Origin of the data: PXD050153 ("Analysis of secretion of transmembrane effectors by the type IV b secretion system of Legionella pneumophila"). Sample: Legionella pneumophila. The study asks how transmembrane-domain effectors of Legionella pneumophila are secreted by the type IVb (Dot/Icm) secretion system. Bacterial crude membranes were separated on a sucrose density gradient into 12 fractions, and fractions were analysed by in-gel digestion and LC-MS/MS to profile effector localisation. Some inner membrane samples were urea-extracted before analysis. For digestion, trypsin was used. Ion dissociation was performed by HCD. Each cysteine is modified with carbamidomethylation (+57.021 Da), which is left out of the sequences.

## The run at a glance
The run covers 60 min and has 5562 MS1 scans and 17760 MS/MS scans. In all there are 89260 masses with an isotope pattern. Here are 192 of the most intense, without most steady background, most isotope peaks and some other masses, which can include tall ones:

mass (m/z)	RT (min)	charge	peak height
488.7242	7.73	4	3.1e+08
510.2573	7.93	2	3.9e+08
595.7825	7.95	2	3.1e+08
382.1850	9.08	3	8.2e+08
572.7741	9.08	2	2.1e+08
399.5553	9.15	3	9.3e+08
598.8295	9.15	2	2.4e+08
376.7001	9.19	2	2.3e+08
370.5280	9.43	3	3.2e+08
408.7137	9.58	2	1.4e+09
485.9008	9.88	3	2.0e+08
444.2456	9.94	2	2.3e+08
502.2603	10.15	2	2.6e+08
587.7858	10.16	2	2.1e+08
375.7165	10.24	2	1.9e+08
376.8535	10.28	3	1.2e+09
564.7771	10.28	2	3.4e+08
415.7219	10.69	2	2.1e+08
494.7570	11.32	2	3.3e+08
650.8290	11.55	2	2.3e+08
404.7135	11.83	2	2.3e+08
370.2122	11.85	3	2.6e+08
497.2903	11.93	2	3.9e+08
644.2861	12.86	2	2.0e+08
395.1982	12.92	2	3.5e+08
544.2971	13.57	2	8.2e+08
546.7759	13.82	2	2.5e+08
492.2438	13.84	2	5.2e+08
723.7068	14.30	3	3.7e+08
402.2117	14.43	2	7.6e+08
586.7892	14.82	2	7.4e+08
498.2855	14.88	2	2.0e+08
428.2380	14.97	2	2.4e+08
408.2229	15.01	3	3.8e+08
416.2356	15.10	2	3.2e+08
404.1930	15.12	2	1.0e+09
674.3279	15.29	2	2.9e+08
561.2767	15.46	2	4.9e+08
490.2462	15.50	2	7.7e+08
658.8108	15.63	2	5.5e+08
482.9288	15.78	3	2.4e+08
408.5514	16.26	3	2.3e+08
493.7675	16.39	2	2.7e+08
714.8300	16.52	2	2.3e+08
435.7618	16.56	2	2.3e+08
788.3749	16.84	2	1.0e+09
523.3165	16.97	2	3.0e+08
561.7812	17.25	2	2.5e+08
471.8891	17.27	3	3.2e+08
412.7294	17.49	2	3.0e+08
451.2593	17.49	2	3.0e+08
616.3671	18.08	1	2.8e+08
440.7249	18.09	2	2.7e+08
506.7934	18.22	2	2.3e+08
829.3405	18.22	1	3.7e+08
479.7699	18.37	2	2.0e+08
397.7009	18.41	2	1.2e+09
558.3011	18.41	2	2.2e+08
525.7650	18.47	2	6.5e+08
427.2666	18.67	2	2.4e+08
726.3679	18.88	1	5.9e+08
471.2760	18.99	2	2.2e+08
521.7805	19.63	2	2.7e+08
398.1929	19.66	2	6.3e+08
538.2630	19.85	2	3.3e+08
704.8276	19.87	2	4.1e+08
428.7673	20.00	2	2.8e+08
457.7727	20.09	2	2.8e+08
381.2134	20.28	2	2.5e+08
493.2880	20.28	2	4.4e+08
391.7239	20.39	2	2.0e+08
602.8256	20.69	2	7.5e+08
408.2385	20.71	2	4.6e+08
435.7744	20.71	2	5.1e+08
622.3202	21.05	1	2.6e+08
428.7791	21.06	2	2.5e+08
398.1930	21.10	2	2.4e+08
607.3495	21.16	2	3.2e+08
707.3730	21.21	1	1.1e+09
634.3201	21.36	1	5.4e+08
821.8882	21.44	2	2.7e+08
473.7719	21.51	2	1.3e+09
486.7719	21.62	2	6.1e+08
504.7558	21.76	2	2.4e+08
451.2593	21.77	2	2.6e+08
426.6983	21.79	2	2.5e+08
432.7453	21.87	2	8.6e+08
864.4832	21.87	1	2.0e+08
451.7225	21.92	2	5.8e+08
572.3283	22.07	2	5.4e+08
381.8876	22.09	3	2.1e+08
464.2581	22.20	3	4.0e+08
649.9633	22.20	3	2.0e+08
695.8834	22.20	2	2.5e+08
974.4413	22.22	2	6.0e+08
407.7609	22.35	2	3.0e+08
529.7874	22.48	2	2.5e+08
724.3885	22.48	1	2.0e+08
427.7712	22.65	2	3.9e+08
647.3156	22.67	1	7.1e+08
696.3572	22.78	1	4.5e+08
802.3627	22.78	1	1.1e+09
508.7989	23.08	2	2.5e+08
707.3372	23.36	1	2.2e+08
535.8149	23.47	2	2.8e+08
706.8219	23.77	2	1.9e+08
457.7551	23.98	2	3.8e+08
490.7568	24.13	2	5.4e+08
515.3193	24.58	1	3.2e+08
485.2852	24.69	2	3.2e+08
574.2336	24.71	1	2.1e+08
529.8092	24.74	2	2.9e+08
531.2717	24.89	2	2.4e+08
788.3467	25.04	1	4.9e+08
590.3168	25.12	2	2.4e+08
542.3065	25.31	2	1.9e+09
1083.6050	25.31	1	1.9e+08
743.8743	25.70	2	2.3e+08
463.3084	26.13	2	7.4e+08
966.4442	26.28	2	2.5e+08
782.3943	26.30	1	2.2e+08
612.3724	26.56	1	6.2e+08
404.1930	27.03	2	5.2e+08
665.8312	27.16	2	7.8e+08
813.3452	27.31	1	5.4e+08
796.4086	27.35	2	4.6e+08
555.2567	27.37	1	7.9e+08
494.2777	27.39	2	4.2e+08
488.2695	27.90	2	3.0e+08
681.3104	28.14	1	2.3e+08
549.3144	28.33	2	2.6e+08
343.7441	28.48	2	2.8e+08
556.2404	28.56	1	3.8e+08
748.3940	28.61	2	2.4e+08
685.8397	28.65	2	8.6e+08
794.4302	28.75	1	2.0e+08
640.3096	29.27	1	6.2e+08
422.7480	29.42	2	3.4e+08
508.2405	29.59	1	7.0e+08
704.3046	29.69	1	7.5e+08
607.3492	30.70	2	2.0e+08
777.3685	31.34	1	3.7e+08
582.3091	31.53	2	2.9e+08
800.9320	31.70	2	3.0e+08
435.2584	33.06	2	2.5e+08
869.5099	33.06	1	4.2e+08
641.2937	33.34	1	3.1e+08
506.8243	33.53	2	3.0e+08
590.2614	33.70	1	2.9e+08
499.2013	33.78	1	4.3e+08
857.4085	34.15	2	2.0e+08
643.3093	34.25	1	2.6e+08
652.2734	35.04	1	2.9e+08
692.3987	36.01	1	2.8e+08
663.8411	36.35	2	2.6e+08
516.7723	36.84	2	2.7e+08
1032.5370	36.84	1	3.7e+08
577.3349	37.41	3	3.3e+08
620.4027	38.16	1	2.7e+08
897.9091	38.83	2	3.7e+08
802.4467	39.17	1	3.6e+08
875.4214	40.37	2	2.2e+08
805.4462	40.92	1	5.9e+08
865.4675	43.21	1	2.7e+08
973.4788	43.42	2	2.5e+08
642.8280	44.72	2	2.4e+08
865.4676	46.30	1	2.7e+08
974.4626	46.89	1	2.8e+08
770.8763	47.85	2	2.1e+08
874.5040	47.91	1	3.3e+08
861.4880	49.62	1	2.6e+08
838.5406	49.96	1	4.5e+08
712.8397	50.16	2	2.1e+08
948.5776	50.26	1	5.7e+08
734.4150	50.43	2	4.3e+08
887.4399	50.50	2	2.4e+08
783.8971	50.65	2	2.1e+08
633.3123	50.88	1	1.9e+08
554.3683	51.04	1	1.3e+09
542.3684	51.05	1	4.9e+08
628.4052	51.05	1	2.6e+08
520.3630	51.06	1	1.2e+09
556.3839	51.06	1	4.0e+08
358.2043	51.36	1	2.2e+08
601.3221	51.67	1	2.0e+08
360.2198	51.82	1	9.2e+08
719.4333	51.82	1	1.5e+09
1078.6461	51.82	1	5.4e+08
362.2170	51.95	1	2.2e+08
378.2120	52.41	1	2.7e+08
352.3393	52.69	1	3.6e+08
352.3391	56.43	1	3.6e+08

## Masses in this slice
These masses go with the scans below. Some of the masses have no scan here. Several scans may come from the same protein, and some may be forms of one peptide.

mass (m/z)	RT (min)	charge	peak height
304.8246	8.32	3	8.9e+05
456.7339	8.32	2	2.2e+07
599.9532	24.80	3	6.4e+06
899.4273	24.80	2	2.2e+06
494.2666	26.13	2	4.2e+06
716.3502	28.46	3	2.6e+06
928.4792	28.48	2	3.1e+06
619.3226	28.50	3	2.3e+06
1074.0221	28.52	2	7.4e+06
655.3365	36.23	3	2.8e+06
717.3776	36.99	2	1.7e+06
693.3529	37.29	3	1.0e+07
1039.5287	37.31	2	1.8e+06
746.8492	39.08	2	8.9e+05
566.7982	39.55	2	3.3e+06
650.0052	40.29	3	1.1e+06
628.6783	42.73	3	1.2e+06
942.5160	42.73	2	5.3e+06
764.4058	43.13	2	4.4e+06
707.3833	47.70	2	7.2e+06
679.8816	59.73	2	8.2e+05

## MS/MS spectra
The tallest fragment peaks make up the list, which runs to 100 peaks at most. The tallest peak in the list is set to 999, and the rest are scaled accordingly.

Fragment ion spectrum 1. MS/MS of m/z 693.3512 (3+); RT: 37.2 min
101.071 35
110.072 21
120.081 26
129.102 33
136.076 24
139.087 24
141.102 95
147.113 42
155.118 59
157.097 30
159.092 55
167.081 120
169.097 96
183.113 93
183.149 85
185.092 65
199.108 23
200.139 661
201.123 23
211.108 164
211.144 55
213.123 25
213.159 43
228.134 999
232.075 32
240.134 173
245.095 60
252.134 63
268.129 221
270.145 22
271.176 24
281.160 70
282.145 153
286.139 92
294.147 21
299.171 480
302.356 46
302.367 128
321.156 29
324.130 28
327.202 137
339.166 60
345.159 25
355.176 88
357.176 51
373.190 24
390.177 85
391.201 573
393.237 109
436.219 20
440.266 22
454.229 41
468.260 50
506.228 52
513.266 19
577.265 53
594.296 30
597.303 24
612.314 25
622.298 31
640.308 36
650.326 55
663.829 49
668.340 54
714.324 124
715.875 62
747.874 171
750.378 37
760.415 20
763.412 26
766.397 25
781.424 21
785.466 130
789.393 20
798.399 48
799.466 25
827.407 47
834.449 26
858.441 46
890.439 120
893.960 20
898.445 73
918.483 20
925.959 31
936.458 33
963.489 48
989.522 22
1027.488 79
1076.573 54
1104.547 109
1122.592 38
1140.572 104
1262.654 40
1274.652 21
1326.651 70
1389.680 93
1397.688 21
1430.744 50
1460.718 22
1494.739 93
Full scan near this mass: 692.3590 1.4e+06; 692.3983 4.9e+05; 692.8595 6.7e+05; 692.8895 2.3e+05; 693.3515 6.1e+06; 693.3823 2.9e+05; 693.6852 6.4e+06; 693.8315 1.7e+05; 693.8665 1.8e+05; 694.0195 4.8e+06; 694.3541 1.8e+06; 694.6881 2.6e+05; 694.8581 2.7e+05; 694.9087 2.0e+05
Proposed sequence: NLAPSTPAWLEAIHADPM[Oxidation]K (confidence 0.99)
Peak annotations: 110.072 (immonium H) | 129.102 (y(1)-H2O+) | 141.102 (internal AP-CO) | 147.113 (y(1)+) | 157.097 (internal PS-CO) | 159.092 (immonium W) | 167.081 (internal PS-H2O) | 169.097 (internal AP) | 185.092 (internal PS) | 199.108 (internal TP) | 200.139 (a(2)+) | 211.108 (b(2)-NH3+) | 228.134 (b(2)+) | 245.095 (internal PM[Oxidation]) | 252.134 (internal TPA-H2O) | 268.129 (internal PST-H2O) | 270.145 (internal TPA) | 271.176 (a(3)+) | 281.160 (b(3)-H2O+) | 282.145 (b(3)-NH3+) | 286.139 (internal PST) | 294.147 (y(2)+) | 299.171 (b(3)+) | 324.130 (internal HAD) | 327.202 (y(3)-CH4SO+) | 355.176 (internal PAW) | 357.176 (internal APST) | 373.190 (y(3)-H2O+) | 391.201 (y(3)+) | 454.229 (internal PSTPA) | 468.260 (internal PAWL) | 506.228 (y(4)+) | 513.266 (y(5)-CH4SO+) | 577.265 (y(5)+) | 597.303 (internal PAWLE) | 640.308 (internal PSTPAW) | 650.326 (y(6)-CH4SO+) | 663.829 (y(11)++) | 668.340 (internal PAWLEA) | 714.324 (y(6)+) | 715.875 (y(13)-CH4SO++) | 747.874 (y(13)++) | 763.412 (y(7)-CH4SO+) | 766.397 (y(14)-CH4SO++) | 789.393 (y(14)-H2O++) | 798.399 (y(14)++) | 827.407 (y(7)+) | 834.449 (y(8)-CH4SO+) | 858.441 (y(16)-CH4SO++) | 890.439 (y(16)++) | 893.960 (y(17)-CH4SO++) | 898.445 (y(8)+) | 925.959 (y(17)++) | 963.489 (y(9)-CH4SO+) | 1027.488 (y(9)+) | 1076.573 (y(10)-CH4SO+) | 1140.572 (y(10)+) | 1262.654 (y(11)-CH4SO+) | 1326.651 (y(11)+) | 1397.688 (y(12)+) | 1430.744 (y(13)-CH4SO+) | 1494.739 (y(13)+)

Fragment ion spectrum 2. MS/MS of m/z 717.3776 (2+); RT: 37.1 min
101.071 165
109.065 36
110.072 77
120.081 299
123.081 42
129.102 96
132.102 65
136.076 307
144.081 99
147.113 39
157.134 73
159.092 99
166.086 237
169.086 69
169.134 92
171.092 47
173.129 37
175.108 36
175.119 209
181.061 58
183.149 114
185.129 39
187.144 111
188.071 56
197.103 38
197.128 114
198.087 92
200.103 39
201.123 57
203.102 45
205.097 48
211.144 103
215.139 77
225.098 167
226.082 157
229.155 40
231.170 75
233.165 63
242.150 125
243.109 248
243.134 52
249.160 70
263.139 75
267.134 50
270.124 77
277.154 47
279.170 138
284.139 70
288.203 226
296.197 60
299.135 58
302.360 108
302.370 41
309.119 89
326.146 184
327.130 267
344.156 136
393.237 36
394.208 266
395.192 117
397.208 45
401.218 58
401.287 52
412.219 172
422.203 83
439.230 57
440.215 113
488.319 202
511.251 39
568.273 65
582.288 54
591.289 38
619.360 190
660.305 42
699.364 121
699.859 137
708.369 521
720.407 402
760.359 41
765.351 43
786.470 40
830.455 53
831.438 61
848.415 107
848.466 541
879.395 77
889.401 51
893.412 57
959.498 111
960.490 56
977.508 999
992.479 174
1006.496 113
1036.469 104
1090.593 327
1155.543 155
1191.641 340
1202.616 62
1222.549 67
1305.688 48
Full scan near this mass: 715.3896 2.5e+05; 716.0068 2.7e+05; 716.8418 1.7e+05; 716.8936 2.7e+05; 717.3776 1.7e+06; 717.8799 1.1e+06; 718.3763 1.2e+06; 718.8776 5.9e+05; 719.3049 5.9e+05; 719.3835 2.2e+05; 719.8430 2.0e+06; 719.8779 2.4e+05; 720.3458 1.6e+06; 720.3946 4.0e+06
Proposed sequence: QNTIEQTMSILR (confidence 0.99)
Peak annotations: 101.071 (a(1)+) | 173.129 (internal SI-CO) | 175.119 (y(1)+) | 187.144 (internal TI-CO) | 197.128 (internal TI-H2O) | 201.123 (internal SI) | 215.139 (internal TI) | 225.098 (b(2)-H2O+) | 226.082 (b(2)-NH3+) | 243.109 (b(2)+) | 243.134 (internal IE) | 288.203 (y(2)+) | 326.146 (b(3)-H2O+) | 327.130 (b(3)-NH3+) | 344.156 (b(3)+) | 401.287 (y(3)+) | 439.230 (b(4)-H2O+) | 440.215 (b(4)-NH3+) | 488.319 (y(4)+) | 568.273 (b(5)-H2O+) | 619.360 (y(5)+) | 708.369 (precursor-H2O++) | 720.407 (y(6)+) | 830.455 (y(7)-H2O+) | 831.438 (y(7)-NH3+) | 848.466 (y(7)+) | 959.498 (y(8)-H2O+) | 960.490 (y(8)-NH3+) | 977.508 (y(8)+) | 1090.593 (y(9)+) | 1191.641 (y(10)+) | 1305.688 (y(11)+)

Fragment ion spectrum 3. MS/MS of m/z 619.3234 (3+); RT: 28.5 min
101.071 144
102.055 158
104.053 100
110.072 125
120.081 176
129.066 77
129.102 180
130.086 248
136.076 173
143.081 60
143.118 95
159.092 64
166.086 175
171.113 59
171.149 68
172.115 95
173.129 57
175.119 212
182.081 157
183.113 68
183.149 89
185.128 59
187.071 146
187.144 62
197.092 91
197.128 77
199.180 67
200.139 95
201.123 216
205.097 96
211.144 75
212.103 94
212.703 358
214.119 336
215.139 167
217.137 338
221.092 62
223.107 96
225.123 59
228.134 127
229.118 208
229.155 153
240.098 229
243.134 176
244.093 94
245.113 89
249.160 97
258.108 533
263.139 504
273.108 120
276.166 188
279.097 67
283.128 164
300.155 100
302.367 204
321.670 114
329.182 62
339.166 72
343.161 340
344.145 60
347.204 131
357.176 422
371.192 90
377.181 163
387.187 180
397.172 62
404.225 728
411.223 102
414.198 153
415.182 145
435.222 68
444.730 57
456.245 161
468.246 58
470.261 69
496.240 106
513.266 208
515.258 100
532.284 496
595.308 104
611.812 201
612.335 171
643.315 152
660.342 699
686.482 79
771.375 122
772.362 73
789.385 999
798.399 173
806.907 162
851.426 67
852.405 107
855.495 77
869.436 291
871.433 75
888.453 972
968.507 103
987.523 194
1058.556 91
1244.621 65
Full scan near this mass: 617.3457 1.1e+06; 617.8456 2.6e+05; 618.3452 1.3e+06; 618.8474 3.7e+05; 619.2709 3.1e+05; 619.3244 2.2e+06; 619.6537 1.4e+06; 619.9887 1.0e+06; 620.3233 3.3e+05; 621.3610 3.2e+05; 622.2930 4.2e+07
Proposed sequence: VNELGVGEAVVQ[Deamidated]QQGATR (confidence 0.98)
Peak annotations: 101.071 (immonium Q) | 102.055 (immonium E) | 129.066 (internal GA) | 143.118 (internal LG-CO) | 171.113 (internal LG) | 175.119 (y(1)+) | 187.071 (internal GE) | 197.092 (b(2)-NH3+) | 201.123 (internal VQ[Deamidated]-CO) | 214.119 (b(2)+) | 215.139 (internal EL-CO) | 225.123 (internal EL-H2O) | 229.118 (internal VQ[Deamidated]) | 243.134 (internal EL) | 244.093 (internal NE) | 258.108 (internal Q[Deamidated]Q) | 276.166 (y(2)+) | 300.155 (internal ELG) | 321.670 (y(6)-H2O++) | 339.166 (internal NEL-H2O) | 343.161 (b(3)+) | 347.204 (y(3)+) | 357.176 (internal NEL) | 404.225 (y(4)+) | 414.198 (internal NELG) | 444.730 (y(8)++) | 456.245 (b(4)+) | 496.240 (b(5)-NH3+) | 513.266 (b(5)+) | 515.258 (y(5)-NH3+) | 532.284 (y(5)+) | 595.308 (b(6)-NH3+) | 612.335 (b(6)+) | 643.315 (y(6)-NH3+) | 660.342 (y(6)+) | 771.375 (y(7)-H2O+) | 772.362 (y(7)-NH3+) | 789.385 (y(7)+) | 798.399 (b(8)+) | 851.426 (b(9)-H2O+) | 852.405 (b(9)-NH3+) | 869.436 (b(9)+) | 871.433 (y(8)-NH3+) | 888.453 (y(8)+) | 968.507 (b(10)+) | 987.523 (y(9)+) | 1058.556 (y(10)+) | 1244.621 (y(12)+)

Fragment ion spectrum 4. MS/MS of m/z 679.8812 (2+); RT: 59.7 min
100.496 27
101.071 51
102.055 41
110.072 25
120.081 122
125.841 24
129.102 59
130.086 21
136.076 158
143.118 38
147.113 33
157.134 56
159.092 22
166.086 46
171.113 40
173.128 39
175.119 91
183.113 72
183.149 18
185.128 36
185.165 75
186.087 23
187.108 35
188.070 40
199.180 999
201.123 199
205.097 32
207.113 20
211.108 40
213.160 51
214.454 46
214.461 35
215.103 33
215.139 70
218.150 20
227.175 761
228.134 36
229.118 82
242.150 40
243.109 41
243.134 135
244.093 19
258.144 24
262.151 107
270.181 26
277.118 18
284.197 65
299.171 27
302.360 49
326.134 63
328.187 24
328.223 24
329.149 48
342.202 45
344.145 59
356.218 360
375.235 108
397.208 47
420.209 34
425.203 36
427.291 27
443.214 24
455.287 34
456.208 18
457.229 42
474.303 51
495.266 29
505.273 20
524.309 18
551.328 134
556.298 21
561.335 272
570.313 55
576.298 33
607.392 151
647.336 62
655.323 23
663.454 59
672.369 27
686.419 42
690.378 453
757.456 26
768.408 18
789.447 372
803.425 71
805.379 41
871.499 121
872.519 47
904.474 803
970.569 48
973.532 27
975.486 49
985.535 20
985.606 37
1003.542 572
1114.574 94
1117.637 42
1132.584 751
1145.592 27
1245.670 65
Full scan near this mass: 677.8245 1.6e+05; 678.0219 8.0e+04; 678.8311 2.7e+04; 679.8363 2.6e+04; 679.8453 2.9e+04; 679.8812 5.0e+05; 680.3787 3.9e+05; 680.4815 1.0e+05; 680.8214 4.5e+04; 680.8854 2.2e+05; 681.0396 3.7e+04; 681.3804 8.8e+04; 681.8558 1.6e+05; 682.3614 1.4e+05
Proposed sequence: LLEVDVESVISR (confidence 0.99)
Peak annotations: 102.055 (immonium E) | 173.128 (internal IS-CO) | 175.119 (y(1)+) | 183.113 (internal IS-H2O) | 185.165 (internal VI-CO) | 187.108 (internal SV) | 199.180 (a(2)+) | 201.123 (internal IS) | 211.108 (internal EV-H2O) | 213.160 (internal VI) | 215.103 (internal VD) | 215.139 (internal LE-CO) | 227.175 (b(2)+) | 229.118 (internal EV) | 243.134 (internal LE) | 262.151 (y(2)+) | 326.134 (internal EVD-H2O) | 328.223 (a(3)+) | 342.202 (internal LEV) | 344.145 (internal EVD) | 356.218 (b(3)+) | 375.235 (y(3)+) | 427.291 (a(4)+) | 443.214 (internal EVDV) | 455.287 (b(4)+) | 457.229 (internal LEVD) | 474.303 (y(4)+) | 561.335 (y(5)+) | 570.313 (b(5)+) | 672.369 (y(6)-H2O+) | 690.378 (y(6)+) | 789.447 (y(7)+) | 904.474 (y(8)+) | 985.535 (y(9)-H2O+) | 1003.542 (y(9)+) | 1114.574 (y(10)-H2O+) | 1132.584 (y(10)+) | 1245.670 (y(11)+)

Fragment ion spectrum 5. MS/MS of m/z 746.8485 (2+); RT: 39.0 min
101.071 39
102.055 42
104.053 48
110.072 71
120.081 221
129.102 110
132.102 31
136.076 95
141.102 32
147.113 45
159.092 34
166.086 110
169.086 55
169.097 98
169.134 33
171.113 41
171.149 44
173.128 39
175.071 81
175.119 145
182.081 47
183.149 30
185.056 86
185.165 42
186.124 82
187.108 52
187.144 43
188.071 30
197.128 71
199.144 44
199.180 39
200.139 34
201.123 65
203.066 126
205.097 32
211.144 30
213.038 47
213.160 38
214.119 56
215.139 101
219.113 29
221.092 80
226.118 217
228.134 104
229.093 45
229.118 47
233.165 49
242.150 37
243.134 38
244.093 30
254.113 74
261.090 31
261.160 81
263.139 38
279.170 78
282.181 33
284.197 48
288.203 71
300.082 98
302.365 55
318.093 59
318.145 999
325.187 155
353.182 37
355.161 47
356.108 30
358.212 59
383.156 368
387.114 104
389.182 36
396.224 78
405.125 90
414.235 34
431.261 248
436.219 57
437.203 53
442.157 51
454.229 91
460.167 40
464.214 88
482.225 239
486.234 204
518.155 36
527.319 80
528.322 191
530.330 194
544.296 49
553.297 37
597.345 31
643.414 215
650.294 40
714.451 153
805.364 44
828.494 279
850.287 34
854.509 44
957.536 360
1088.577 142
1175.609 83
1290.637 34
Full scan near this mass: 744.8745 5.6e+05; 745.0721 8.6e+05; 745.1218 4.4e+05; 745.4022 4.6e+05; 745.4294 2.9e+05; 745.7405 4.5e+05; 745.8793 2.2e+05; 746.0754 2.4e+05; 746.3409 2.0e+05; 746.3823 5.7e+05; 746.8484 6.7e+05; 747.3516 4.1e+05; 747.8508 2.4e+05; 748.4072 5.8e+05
Proposed sequence: DSDSMENALVE[Methyl]LR (confidence 0.90)
Peak annotations: 102.055 (immonium E) | 104.053 (immonium M) | 175.071 (a(2)+) | 175.119 (y(1)+) | 185.056 (b(2)-H2O+) | 203.066 (b(2)+) | 284.197 (internal ALV) | 288.203 (y(2)+) | 300.082 (b(3)-H2O+) | 318.093 (b(3)+) | 387.114 (b(4)-H2O+) | 405.125 (b(4)+) | 414.235 (y(3)-NH3+) | 431.261 (y(3)+) | 518.155 (b(5)-H2O+) | 530.330 (y(4)+) | 643.414 (y(5)+) | 714.451 (y(6)+) | 828.494 (y(7)+) | 850.287 (b(8)+) | 957.536 (y(8)+) | 1088.577 (y(9)+) | 1175.609 (y(10)+) | 1290.637 (y(11)+)

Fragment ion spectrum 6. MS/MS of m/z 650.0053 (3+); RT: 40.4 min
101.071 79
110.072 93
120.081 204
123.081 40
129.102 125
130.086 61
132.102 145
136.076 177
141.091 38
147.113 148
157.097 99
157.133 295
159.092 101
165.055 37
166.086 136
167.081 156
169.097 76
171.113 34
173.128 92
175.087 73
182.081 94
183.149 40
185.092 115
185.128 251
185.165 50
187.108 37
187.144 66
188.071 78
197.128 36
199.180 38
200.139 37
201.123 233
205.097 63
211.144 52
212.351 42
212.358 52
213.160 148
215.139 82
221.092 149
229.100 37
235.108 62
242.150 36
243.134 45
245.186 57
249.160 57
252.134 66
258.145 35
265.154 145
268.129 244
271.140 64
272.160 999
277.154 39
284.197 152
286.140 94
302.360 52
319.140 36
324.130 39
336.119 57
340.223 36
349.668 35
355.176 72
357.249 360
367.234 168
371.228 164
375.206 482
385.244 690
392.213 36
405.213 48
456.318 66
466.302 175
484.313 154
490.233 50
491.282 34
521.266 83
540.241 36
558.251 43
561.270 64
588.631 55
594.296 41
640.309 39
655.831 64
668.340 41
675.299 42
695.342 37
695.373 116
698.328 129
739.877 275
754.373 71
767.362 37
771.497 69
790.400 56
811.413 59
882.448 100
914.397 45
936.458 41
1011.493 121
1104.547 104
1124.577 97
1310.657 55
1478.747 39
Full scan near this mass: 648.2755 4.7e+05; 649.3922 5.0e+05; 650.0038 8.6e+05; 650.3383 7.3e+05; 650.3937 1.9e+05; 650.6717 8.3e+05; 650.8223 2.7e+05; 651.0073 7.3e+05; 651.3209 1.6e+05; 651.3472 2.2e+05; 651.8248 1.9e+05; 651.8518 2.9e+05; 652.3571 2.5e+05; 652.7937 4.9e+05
Proposed sequence: LAPSTPAWLEAIHADPMK (confidence 0.99)
Peak annotations: 110.072 (immonium H) | 129.102 (y(1)-H2O+) | 130.086 (y(1)-NH3+) | 147.113 (y(1)+) | 157.133 (a(2)+) | 159.092 (immonium W) | 185.128 (b(2)+) | 268.129 (internal PST-H2O) | 286.140 (internal PST) | 324.130 (internal HAD) | 349.668 (y(6)++) | 355.176 (internal PAW) | 375.206 (y(3)+) | 490.233 (y(4)+) | 561.270 (y(5)+) | 588.631 (y(16)+++) | 640.309 (internal PSTPAW) | 655.831 (y(11)++) | 668.340 (internal PAWLEA) | 698.328 (y(6)+) | 739.877 (y(13)++) | 790.400 (y(14)++) | 811.413 (y(7)+) | 882.448 (y(8)+) | 1011.493 (y(9)+) | 1124.577 (y(10)+) | 1310.657 (y(11)+) | 1478.747 (y(13)+)

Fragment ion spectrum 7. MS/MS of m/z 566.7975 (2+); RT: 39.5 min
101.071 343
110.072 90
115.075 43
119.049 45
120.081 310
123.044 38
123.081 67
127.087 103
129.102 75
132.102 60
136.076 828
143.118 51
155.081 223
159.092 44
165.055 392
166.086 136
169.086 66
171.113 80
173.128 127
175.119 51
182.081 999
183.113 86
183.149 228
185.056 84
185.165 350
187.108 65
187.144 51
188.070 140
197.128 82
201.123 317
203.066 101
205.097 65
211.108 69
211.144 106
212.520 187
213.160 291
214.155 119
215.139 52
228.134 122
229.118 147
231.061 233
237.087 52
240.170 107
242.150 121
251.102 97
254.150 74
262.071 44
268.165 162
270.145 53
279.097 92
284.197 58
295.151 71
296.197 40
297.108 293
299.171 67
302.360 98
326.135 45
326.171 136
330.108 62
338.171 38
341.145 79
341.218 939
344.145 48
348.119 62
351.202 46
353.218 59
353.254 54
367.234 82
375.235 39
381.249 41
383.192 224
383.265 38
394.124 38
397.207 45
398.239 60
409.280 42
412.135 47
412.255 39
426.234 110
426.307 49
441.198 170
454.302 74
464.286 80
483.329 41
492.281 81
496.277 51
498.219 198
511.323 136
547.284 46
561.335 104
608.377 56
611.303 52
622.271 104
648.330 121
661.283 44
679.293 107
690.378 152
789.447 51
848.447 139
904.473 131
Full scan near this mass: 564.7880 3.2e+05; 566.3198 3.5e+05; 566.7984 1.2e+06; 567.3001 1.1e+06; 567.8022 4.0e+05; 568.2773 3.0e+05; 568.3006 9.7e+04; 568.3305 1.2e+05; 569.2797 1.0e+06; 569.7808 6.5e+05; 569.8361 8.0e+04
Against scan 4, this peptide measures about 226.17 Da lighter. Recurring here: scan 4's y(1)+, y(3)+, y(5)+, y(6)+, y(7)+ and y(8)+. Moved by the same mass: that scan's b(4)+ to 229.118 (b(2)+ here), b(5)+ to 344.145 (b(3)+ here).
Proposed sequence: EVDVESVISR (confidence 0.85)
Peak annotations: 175.119 (y(1)+) | 201.123 (a(2)+) | 211.108 (b(2)-H2O+) | 229.118 (b(2)+) | 326.135 (b(3)-H2O+) | 344.145 (b(3)+) | 375.235 (y(3)+) | 561.335 (y(5)+) | 690.378 (y(6)+) | 789.447 (y(7)+) | 904.473 (y(8)+)

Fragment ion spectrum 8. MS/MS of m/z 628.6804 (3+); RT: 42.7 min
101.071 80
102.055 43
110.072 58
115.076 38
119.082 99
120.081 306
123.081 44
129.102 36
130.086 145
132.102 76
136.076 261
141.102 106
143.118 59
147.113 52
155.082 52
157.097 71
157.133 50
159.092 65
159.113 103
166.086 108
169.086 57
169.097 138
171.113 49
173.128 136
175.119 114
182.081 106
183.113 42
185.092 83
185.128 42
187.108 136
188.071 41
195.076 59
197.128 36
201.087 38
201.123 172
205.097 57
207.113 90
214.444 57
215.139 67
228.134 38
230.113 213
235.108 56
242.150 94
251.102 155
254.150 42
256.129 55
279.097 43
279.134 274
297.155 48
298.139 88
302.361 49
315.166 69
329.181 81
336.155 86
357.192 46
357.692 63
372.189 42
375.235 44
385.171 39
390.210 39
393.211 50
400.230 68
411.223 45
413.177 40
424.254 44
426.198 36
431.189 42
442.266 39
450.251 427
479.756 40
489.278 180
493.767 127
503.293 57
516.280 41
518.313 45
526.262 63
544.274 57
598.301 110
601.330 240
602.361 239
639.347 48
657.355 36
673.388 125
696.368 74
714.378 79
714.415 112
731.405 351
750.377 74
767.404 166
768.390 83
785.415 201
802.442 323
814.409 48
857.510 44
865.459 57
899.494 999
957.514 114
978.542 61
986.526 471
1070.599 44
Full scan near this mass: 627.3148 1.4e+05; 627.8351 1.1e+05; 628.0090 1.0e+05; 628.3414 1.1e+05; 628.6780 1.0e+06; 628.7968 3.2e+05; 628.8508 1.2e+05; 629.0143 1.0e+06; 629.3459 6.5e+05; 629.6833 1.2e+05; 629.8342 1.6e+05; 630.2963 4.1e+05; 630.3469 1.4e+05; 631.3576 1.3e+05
Proposed sequence: TQNSILGAISPAELNSIR (confidence 0.99)
Peak annotations: 101.071 (immonium Q) | 102.055 (immonium E) | 141.102 (internal PA-CO) | 143.118 (internal LG-CO) | 157.097 (internal SP-CO) | 157.133 (internal AI-CO) | 169.097 (internal PA) | 171.113 (internal LG) | 173.128 (internal SI-CO) | 175.119 (y(1)+) | 183.113 (internal SI-H2O) | 185.092 (internal SP) | 185.128 (internal AI) | 201.087 (internal AE) | 201.123 (internal SI) | 228.134 (internal LN) | 230.113 (b(2)+) | 242.150 (internal LGA) | 256.129 (internal SPA) | 297.155 (internal NSI-H2O) | 298.139 (internal PAE) | 315.166 (internal NSI) | 329.181 (internal GAIS) | 357.692 (y(6)-NH3++) | 375.235 (y(3)+) | 385.171 (internal SPAE) | 393.211 (y(7)-NH3++) | 411.223 (internal PAEL) | 413.177 (b(4)-H2O+) | 431.189 (b(4)+) | 450.251 (y(8)++) | 489.278 (y(4)+) | 493.767 (y(9)++) | 516.280 (a(5)+) | 526.262 (b(5)-H2O+) | 544.274 (b(5)+) | 602.361 (y(5)+) | 639.347 (b(6)-H2O+) | 657.355 (b(6)+) | 696.368 (b(7)-H2O+) | 714.378 (b(7)+) | 731.405 (y(6)+) | 767.404 (b(8)-H2O+) | 768.390 (b(8)-NH3+) | 785.415 (b(8)+) | 802.442 (y(7)+) | 899.494 (y(8)+) | 986.526 (y(9)+)

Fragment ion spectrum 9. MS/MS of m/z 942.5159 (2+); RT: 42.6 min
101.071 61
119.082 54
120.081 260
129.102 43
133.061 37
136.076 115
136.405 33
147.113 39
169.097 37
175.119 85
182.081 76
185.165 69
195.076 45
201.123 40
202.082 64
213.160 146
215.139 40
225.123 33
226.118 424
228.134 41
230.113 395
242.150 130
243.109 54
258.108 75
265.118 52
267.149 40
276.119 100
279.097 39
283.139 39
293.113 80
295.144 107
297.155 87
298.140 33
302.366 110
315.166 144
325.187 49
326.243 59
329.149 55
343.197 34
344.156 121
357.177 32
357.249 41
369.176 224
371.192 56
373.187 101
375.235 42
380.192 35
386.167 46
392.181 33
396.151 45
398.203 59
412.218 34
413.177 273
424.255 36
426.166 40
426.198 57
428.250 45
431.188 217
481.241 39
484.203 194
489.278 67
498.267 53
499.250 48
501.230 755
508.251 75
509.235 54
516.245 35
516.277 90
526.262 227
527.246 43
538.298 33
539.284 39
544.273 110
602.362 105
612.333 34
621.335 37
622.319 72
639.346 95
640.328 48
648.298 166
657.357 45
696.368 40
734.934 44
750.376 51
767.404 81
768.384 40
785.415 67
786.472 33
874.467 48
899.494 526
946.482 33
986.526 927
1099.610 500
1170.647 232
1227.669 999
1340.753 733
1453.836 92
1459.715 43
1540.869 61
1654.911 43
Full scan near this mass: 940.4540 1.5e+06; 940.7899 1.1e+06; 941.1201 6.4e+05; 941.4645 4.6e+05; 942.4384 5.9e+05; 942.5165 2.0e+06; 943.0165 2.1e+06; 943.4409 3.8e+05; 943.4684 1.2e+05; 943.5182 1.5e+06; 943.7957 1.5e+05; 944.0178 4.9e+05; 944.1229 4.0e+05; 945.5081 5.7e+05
The same neutral mass as scan 8, in a different charge state and at about the same time. Shared peaks include scan 8's b(6)+, b(8)+, y(1)+, y(3)+, y(4)+, y(5)+, y(8)+ and y(9)+.
Proposed sequence: TQNSILGAISPAELNSIR (confidence 0.99)
Peak annotations: 101.071 (immonium Q) | 169.097 (internal PA) | 175.119 (y(1)+) | 201.123 (internal SI) | 202.082 (internal NS) | 228.134 (internal LN) | 230.113 (b(2)+) | 242.150 (internal LGA) | 243.109 (internal QN) | 297.155 (internal NSI-H2O) | 298.140 (internal PAE) | 315.166 (internal NSI) | 344.156 (b(3)+) | 357.177 (internal ELN) | 375.235 (y(3)+) | 413.177 (b(4)-H2O+) | 428.250 (internal NSIL) | 431.188 (b(4)+) | 489.278 (y(4)+) | 516.277 (a(5)+) | 526.262 (b(5)-H2O+) | 527.246 (b(5)-NH3+) | 544.273 (b(5)+) | 602.362 (y(5)+) | 639.346 (b(6)-H2O+) | 640.328 (b(6)-NH3+) | 657.357 (b(6)+) | 696.368 (b(7)-H2O+) | 767.404 (b(8)-H2O+) | 768.384 (b(8)-NH3+) | 785.415 (b(8)+) | 899.494 (y(8)+) | 986.526 (y(9)+) | 1099.610 (y(10)+) | 1170.647 (y(11)+) | 1227.669 (y(12)+) | 1340.753 (y(13)+) | 1453.836 (y(14)+) | 1540.869 (y(15)+) | 1654.911 (y(16)+)

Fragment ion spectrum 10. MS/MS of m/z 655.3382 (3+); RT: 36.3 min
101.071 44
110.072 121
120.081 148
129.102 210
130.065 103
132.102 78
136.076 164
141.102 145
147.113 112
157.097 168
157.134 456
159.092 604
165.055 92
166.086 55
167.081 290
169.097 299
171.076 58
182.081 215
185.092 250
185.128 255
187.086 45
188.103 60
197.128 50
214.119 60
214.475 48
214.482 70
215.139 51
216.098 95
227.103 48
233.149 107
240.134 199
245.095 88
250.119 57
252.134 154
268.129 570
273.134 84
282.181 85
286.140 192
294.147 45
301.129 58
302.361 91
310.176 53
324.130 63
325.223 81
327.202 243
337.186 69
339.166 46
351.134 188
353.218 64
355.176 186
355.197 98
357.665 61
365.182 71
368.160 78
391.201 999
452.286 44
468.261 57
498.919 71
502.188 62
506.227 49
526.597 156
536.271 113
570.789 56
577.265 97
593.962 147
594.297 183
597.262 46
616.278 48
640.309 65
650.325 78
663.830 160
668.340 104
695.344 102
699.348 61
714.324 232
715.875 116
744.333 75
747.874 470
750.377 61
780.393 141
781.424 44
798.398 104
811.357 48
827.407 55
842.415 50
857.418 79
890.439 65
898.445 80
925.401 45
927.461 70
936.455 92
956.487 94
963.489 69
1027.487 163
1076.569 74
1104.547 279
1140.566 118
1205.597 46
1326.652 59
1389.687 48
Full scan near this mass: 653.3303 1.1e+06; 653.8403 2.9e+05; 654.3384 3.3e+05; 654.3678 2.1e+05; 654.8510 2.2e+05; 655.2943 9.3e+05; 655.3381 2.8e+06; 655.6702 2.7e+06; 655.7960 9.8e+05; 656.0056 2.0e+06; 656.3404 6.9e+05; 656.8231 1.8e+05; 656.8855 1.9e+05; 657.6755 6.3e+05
Compared with scan 6, this peptide measures about 16.00 Da heavier. The peaks in common include that scan's b(2)+ and y(1)+. Moved by the same mass, divided by the ion's charge: that scan's y(3)+ to 391.201, y(4)+ to 506.227, y(5)+ to 577.265, y(6)+ to 714.324, y(6)++ to 357.665.
Proposed sequence: LAPSTPAWLEAIHADPM[Oxidation]K (confidence 0.99)
Peak annotations: 110.072 (immonium H) | 129.102 (y(1)-H2O+) | 147.113 (y(1)+) | 157.134 (a(2)+) | 159.092 (immonium W) | 185.128 (b(2)+) | 268.129 (internal PST-H2O) | 282.181 (b(3)+) | 286.140 (internal PST) | 294.147 (y(2)+) | 324.130 (internal HAD) | 327.202 (y(3)-CH4SO+) | 355.176 (internal PAW) | 357.665 (y(6)++) | 391.201 (y(3)+) | 468.261 (internal PAWL) | 506.227 (y(4)+) | 570.789 (y(10)++) | 577.265 (y(5)+) | 593.962 (y(16)+++) | 594.297 (y(16)+++ M+1) | 640.309 (internal PSTPAW) | 650.325 (y(6)-CH4SO+) | 663.830 (y(11)++) | 668.340 (internal PAWLEA) | 699.348 (y(12)++) | 714.324 (y(6)+) | 715.875 (y(13)-CH4SO++) | 747.874 (y(13)++) | 798.398 (y(14)++) | 827.407 (y(7)+) | 890.439 (y(16)++) | 898.445 (y(8)+) | 963.489 (y(9)-CH4SO+) | 1027.487 (y(9)+) | 1076.569 (y(10)-CH4SO+) | 1140.566 (y(10)+) | 1326.652 (y(11)+)

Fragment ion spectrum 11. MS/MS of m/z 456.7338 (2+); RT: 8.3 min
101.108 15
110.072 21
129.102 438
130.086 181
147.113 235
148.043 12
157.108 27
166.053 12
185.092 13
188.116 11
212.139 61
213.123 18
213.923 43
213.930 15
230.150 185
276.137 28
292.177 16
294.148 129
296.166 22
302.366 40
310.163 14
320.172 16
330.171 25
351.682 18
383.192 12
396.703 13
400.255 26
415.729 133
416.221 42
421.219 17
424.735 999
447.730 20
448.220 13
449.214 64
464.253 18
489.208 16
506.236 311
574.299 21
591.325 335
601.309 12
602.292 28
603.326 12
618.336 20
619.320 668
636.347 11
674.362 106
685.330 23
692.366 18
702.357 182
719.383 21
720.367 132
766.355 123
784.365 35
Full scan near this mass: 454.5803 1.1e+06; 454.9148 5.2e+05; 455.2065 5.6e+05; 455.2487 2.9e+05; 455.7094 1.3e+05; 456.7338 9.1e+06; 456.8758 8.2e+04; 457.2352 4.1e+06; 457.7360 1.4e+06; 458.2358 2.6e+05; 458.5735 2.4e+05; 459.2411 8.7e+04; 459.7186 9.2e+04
Proposed sequence: RYEGIM[Oxidation]K (confidence 0.99)
Peak annotations: 101.108 (immonium K) | 129.102 (y(1)-H2O+) | 130.086 (y(1)-NH3+) | 147.113 (y(1)+) | 230.150 (y(2)-CH4SO+) | 276.137 (y(2)-H2O+) | 292.177 (a(2)+) | 294.148 (y(2)+) | 310.163 (b(5)++) | 320.172 (b(2)+) | 400.255 (y(4)-CH4SO+) | 421.219 (a(3)+) | 424.735 (precursor-CH4SO++) | 447.730 (precursor-H2O++) | 448.220 (precursor-NH3++) | 449.214 (b(3)+) | 464.253 (y(4)+) | 489.208 (b(4)-NH3+) | 506.236 (b(4)+) | 591.325 (a(5)+) | 601.309 (b(5)-H2O+) | 602.292 (b(5)-NH3+) | 619.320 (b(5)+) | 702.357 (b(6)-CH4SO+) | 766.355 (b(6)+)

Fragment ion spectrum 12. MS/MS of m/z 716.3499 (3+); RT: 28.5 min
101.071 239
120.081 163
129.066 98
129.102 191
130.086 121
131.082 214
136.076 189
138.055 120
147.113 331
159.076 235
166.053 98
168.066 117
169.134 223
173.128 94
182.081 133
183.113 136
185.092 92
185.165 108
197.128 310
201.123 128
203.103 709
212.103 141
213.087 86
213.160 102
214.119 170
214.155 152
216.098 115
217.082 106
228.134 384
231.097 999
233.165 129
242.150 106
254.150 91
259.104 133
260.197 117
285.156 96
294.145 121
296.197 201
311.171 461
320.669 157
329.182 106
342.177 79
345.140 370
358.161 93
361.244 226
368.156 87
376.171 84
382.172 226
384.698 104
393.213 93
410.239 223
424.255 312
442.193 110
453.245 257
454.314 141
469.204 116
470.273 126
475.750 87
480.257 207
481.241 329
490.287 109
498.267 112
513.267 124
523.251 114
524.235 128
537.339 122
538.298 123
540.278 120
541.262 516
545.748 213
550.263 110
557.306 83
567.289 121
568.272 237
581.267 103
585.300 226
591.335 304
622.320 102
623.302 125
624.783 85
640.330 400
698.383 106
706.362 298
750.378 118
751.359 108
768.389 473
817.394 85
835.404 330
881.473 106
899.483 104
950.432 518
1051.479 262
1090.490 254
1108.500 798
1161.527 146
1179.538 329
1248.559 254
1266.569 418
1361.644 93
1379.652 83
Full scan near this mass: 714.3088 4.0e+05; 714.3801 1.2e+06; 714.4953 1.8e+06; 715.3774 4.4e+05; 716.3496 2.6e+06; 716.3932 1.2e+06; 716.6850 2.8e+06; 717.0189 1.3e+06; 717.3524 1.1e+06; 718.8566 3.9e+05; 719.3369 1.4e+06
Proposed sequence: TENPVVQISAGTDEDTETIK (confidence 0.99)
Peak annotations: 101.071 (immonium Q) | 129.066 (internal AG) | 129.102 (y(1)-H2O+) | 130.086 (y(1)-NH3+) | 131.082 (internal SA-CO) | 147.113 (y(1)+) | 159.076 (internal SA) | 169.134 (internal PV-CO) | 173.128 (internal IS-CO) | 183.113 (internal IS-H2O) | 197.128 (internal PV) | 201.123 (internal IS) | 203.103 (a(2)+) | 212.103 (internal NP) | 213.087 (b(2)-H2O+) | 214.155 (internal QI-CO) | 216.098 (internal SAG) | 217.082 (internal TD) | 228.134 (internal VQ) | 231.097 (b(2)+) | 242.150 (internal QI) | 260.197 (y(2)+) | 296.197 (internal PVV) | 311.171 (internal NPV) | 329.182 (internal QIS) | 345.140 (b(3)+) | 361.244 (y(3)+) | 410.239 (internal NPVV) | 424.255 (internal PVVQ) | 442.193 (b(4)+) | 490.287 (y(4)+) | 513.267 (a(5)+) | 523.251 (b(5)-H2O+) | 524.235 (b(5)-NH3+) | 537.339 (internal PVVQI) | 541.262 (b(5)+) | 545.748 (y(10)-H2O++) | 581.267 (y(11)-H2O++) | 591.335 (y(5)+) | 622.320 (b(6)-H2O+) | 623.302 (b(6)-NH3+) | 624.783 (y(12)-H2O++) | 640.330 (b(6)+) | 706.362 (y(6)+) | 750.378 (b(7)-H2O+) | 751.359 (b(7)-NH3+) | 768.389 (b(7)+) | 817.394 (y(7)-H2O+) | 835.404 (y(7)+) | 881.473 (b(8)+) | 950.432 (y(8)+) | 1051.479 (y(9)+) | 1090.490 (y(10)-H2O+) | 1108.500 (y(10)+) | 1161.527 (y(11)-H2O+) | 1179.538 (y(11)+) | 1248.559 (y(12)-H2O+) | 1266.569 (y(12)+) | 1361.644 (y(13)-H2O+) | 1379.652 (y(13)+)

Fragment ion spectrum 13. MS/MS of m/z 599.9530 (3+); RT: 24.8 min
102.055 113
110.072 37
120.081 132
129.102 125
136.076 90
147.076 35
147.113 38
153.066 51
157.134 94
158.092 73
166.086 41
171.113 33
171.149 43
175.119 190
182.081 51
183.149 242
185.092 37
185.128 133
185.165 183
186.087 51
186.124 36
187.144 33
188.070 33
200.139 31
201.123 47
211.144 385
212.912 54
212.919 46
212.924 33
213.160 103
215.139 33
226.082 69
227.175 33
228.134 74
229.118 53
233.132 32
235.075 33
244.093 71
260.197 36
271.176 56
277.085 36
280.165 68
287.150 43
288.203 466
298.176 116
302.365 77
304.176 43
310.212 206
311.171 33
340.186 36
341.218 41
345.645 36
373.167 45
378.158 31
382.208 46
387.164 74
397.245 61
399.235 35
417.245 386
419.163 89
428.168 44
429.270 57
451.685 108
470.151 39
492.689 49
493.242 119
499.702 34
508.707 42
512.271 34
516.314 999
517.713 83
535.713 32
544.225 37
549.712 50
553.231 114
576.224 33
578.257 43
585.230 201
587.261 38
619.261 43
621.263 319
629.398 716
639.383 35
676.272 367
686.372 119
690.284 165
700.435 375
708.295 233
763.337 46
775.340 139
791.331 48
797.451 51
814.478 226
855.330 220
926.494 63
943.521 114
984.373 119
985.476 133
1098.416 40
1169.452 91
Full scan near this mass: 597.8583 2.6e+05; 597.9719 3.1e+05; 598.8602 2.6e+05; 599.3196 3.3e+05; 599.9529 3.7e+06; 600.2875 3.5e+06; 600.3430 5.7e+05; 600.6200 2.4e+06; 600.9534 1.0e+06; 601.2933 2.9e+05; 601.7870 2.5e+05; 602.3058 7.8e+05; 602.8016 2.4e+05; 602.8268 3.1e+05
Proposed sequence: FRDSDSM[Oxidation]ENALVELR (confidence 0.99)
Peak annotations: 102.055 (immonium E) | 120.081 (immonium F) | 157.134 (internal AL-CO) | 158.092 (y(1)-NH3+) | 175.119 (y(1)+) | 185.128 (internal AL) | 185.165 (internal LV-CO) | 186.087 (internal NA) | 201.123 (internal VE-CO) | 213.160 (internal LV) | 226.082 (internal EN-H2O) | 229.118 (internal VE) | 235.075 (internal SM[Oxidation]) | 244.093 (internal EN) | 271.176 (y(2)-NH3+) | 277.085 (internal M[Oxidation]E) | 287.150 (b(2)-NH3+) | 288.203 (y(2)+) | 304.176 (b(2)+) | 345.645 (b(6)-H2O++) | 399.235 (y(3)-H2O+) | 417.245 (y(3)+) | 419.163 (b(7)-H2O++) | 428.168 (b(7)++) | 492.689 (b(8)++) | 516.314 (y(4)+) | 549.712 (b(9)++) | 576.224 (b(10)-H2O++) | 585.230 (b(10)++) | 621.263 (b(5)+) | 629.398 (y(5)+) | 690.284 (b(6)-H2O+) | 700.435 (y(6)+) | 708.295 (b(6)+) | 791.331 (b(7)-CH4SO+) | 797.451 (y(7)-NH3+) | 814.478 (y(7)+) | 855.330 (b(7)+) | 926.494 (y(8)-NH3+) | 943.521 (y(8)+) | 984.373 (b(8)+) | 1098.416 (b(9)+) | 1169.452 (b(10)+)

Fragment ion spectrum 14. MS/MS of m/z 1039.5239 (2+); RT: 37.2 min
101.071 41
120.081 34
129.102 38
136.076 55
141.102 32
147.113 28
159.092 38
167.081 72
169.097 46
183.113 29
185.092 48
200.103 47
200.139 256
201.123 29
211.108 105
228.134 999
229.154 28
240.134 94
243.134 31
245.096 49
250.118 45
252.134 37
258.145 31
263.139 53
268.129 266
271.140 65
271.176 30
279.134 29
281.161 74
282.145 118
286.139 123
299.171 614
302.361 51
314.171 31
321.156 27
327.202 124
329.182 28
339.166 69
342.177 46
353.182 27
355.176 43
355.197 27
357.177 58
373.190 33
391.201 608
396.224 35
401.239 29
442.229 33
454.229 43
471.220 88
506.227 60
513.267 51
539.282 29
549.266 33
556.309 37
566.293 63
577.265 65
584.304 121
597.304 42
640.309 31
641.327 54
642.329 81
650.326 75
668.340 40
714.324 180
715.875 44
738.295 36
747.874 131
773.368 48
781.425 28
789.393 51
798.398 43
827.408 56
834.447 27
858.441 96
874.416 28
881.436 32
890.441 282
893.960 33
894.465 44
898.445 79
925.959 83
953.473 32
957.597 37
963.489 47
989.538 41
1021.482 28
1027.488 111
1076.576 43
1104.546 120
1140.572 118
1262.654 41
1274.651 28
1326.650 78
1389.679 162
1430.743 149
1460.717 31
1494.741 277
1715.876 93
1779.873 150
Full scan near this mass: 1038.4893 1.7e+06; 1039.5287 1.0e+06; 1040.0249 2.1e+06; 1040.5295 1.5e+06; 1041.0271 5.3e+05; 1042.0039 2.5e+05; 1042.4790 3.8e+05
The same neutral mass as scan 1, in a different charge state and at about the same time. The peaks in common include scan 1's y(9)+, y(10)+, y(11)+, y(13)+, y(13)++, y(14)++, y(16)++ and y(17)++.
Proposed sequence: NLAPSTPAWLEAIHADPM[Oxidation]K (confidence 0.99)
Peak annotations: 129.102 (y(1)-H2O+) | 141.102 (internal AP-CO) | 147.113 (y(1)+) | 159.092 (immonium W) | 167.081 (internal PS-H2O) | 169.097 (internal AP) | 185.092 (internal PS) | 200.139 (a(2)+) | 211.108 (b(2)-NH3+) | 228.134 (b(2)+) | 243.134 (internal LE) | 245.096 (internal PM[Oxidation]) | 268.129 (internal PST-H2O) | 271.176 (a(3)+) | 281.161 (b(3)-H2O+) | 282.145 (b(3)-NH3+) | 286.139 (internal PST) | 299.171 (b(3)+) | 314.171 (internal LEA) | 327.202 (y(3)-CH4SO+) | 355.176 (internal PAW) | 357.177 (internal APST) | 373.190 (y(3)-H2O+) | 391.201 (y(3)+) | 396.224 (b(4)+) | 442.229 (y(4)-CH4SO+) | 454.229 (internal PSTPA) | 506.227 (y(4)+) | 513.267 (y(5)-CH4SO+) | 556.309 (a(6)+) | 566.293 (b(6)-H2O+) | 577.265 (y(5)+) | 584.304 (b(6)+) | 597.304 (internal PAWLE) | 640.309 (internal PSTPAW) | 650.326 (y(6)-CH4SO+) | 668.340 (internal PAWLEA) | 714.324 (y(6)+) | 715.875 (y(13)-CH4SO++) | 747.874 (y(13)++) | 789.393 (y(14)-H2O++) | 798.398 (y(14)++) | 827.408 (y(7)+) | 834.447 (y(8)-CH4SO+) | 858.441 (y(16)-CH4SO++) | 890.441 (y(16)++) | 893.960 (y(17)-CH4SO++) | 894.465 (y(17)-CH4SO++ M+1) | 898.445 (y(8)+) | 925.959 (y(17)++) | 963.489 (y(9)-CH4SO+) | 1027.488 (y(9)+) | 1076.576 (y(10)-CH4SO+) | 1140.572 (y(10)+) | 1262.654 (y(11)-CH4SO+) | 1326.650 (y(11)+) | 1430.743 (y(13)-CH4SO+) | 1494.741 (y(13)+) | 1715.876 (y(16)-CH4SO+) | 1779.873 (y(16)+)

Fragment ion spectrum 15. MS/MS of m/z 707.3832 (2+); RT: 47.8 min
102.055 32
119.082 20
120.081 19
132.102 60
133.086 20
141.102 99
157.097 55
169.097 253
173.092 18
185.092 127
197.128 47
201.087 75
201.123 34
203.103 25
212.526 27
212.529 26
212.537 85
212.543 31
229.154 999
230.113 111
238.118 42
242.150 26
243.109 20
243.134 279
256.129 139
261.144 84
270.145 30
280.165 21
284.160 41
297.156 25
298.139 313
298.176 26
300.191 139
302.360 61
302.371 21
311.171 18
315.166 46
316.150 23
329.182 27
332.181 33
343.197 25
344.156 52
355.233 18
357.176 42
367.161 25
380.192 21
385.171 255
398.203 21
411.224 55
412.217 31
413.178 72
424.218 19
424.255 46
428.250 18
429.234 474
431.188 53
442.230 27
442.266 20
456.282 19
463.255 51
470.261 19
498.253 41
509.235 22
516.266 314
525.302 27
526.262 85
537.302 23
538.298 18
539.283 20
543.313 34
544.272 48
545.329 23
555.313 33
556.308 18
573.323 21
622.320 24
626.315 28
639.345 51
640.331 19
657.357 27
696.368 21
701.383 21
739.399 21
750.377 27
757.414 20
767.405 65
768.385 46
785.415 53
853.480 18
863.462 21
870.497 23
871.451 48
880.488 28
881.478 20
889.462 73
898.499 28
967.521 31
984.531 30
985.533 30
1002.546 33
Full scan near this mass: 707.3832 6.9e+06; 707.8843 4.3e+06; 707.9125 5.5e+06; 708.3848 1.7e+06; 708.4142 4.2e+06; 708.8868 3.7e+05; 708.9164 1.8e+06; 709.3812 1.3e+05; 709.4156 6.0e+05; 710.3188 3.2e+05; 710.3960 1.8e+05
Compared with scan 9, this peptide measures about 470.27 Da lighter. Shared peaks include that scan's b(2)+, b(3)+, b(4)+, b(5)+, b(6)+ and b(8)+. Moved by the same mass: that scan's y(5)+ to 132.102 (y(1)+ here), y(8)+ to 429.234 (y(4)+ here), y(9)+ to 516.266 (y(5)+ here), y(12)+ to 757.414 (y(8)+ here), y(13)+ to 870.497 (y(9)+ here).
Proposed sequence: TQNSILGAISPAEL (confidence 0.99)
Peak annotations: 102.055 (immonium E) | 132.102 (y(1)+) | 230.113 (b(2)+) | 238.118 (internal SPA-H2O) | 242.150 (internal LGA) | 243.134 (y(2)-H2O+) | 256.129 (internal SPA) | 261.144 (y(2)+) | 280.165 (internal ISP-H2O) | 297.156 (internal NSI-H2O) | 298.139 (internal PAE) | 298.176 (internal ISP) | 315.166 (internal NSI) | 329.182 (internal GAIS) | 332.181 (y(3)+) | 344.156 (b(3)+) | 355.233 (internal ILGA) | 385.171 (internal SPAE) | 411.224 (y(4)-H2O+) | 413.178 (b(4)-H2O+) | 428.250 (internal NSIL) | 429.234 (y(4)+) | 431.188 (b(4)+) | 498.253 (y(5)-H2O+) | 516.266 (y(5)+) | 526.262 (b(5)-H2O+) | 544.272 (b(5)+) | 639.345 (b(6)-H2O+) | 640.331 (b(6)-NH3+) | 657.357 (b(6)+) | 696.368 (b(7)-H2O+) | 739.399 (y(8)-H2O+) | 757.414 (y(8)+) | 767.405 (b(8)-H2O+) | 768.385 (b(8)-NH3+) | 785.415 (b(8)+) | 870.497 (y(9)+) | 880.488 (b(9)-H2O+) | 881.478 (b(9)-NH3+) | 898.499 (b(9)+) | 967.521 (b(10)-H2O+) | 985.533 (b(10)+)

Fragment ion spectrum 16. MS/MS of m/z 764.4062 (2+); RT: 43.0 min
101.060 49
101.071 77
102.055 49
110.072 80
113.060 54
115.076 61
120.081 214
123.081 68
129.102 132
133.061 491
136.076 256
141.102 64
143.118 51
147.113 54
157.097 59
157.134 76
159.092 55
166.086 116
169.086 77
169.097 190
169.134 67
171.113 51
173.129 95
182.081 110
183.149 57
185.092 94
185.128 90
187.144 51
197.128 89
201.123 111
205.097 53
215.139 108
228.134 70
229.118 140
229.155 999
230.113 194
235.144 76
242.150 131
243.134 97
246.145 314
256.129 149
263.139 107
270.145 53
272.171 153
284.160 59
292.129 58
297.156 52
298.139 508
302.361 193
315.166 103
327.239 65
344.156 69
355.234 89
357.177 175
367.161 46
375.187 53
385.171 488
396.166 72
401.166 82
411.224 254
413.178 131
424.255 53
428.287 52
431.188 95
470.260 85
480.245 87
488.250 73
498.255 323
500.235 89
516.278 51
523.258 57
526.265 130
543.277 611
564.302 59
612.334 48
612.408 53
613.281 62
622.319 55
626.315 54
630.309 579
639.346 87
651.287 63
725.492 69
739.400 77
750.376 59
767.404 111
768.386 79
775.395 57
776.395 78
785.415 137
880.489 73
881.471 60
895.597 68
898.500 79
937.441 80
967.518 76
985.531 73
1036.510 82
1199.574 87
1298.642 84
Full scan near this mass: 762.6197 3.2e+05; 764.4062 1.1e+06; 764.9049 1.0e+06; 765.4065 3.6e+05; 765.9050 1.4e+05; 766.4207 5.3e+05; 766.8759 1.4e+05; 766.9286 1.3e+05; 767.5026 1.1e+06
Compared with scan 15, this peptide measures about 114.05 Da heavier. The peaks in common include that scan's b(2)+, b(3)+, b(4)+, b(8)+, b(9)+ and b(10)+. Shifted by that mass: that scan's y(1)+ to 246.145 (y(2)+ here), y(2)+ to 375.187 (y(3)+ here), y(4)+ to 543.277 (y(5)+ here), y(5)+ to 630.309 (y(6)+ here).
Proposed sequence: TQNSILGAISPAELN (confidence 0.99)
Peak annotations: 101.071 (immonium Q) | 102.055 (immonium E) | 133.061 (y(1)+) | 228.134 (y(2)-H2O+) | 229.118 (y(2)-NH3+) | 230.113 (b(2)+) | 242.150 (internal LGA) | 246.145 (y(2)+) | 256.129 (internal SPA) | 297.156 (internal NSI-H2O) | 298.139 (internal PAE) | 315.166 (internal NSI) | 344.156 (b(3)+) | 355.234 (internal ILGA) | 357.177 (y(3)-H2O+) | 375.187 (y(3)+) | 385.171 (internal SPAE) | 411.224 (internal PAEL) | 413.178 (b(4)-H2O+) | 431.188 (b(4)+) | 526.265 (b(5)-H2O+) | 543.277 (y(5)+) | 613.281 (y(6)-NH3+) | 630.309 (y(6)+) | 639.346 (b(6)-H2O+) | 767.404 (b(8)-H2O+) | 768.386 (b(8)-NH3+) | 785.415 (b(8)+) | 880.489 (b(9)-H2O+) | 881.471 (b(9)-NH3+) | 898.500 (b(9)+) | 967.518 (b(10)-H2O+) | 985.531 (b(10)+)

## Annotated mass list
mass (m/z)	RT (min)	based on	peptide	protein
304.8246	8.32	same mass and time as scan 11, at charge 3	RYEGIM[Oxidation]K	secD
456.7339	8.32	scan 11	RYEGIM[Oxidation]K	secD
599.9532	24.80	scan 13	FRDSDSM[Oxidation]ENALVELR	secD
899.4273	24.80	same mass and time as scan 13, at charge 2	FRDSDSM[Oxidation]ENALVELR	secD
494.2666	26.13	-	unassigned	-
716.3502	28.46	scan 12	TENPVVQISAGTDEDTETIK	secD
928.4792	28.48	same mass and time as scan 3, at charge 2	VNELGVGEAVVQ[Deamidated]QQGATR	secD
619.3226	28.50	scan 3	VNELGVGEAVVQ[Deamidated]QQGATR	secD
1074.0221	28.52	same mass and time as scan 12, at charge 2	TENPVVQISAGTDEDTETIK	secD
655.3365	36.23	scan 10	LAPSTPAWLEAIHADPM[Oxidation]K	secD
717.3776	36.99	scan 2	QNTIEQTMSILR	secD
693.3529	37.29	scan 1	NLAPSTPAWLEAIHADPM[Oxidation]K	secD
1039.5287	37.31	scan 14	NLAPSTPAWLEAIHADPM[Oxidation]K	secD
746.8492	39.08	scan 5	DSDSMENALVE[Methyl]LR	secD
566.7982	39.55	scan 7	EVDVESVISR	secD
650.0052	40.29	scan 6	LAPSTPAWLEAIHADPMK	secD
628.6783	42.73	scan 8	TQNSILGAISPAELNSIR	secD
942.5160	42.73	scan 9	TQNSILGAISPAELNSIR	secD
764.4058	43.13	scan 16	TQNSILGAISPAELN	secD
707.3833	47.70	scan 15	TQNSILGAISPAEL	secD
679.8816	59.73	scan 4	LLEVDVESVISR	secD

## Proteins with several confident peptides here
- Scans 1, 2, 3, 4, 5, 6, 7, 8, 9, 10, 11, 12, 13, 14, 15 and 16: 13 peptides of Protein translocase subunit SecD (secD, A0A128WSD9). These scans cover residues 30-49, 103-121, 133-151, 179-193, 206-235 and 238-255 of its 618 residues.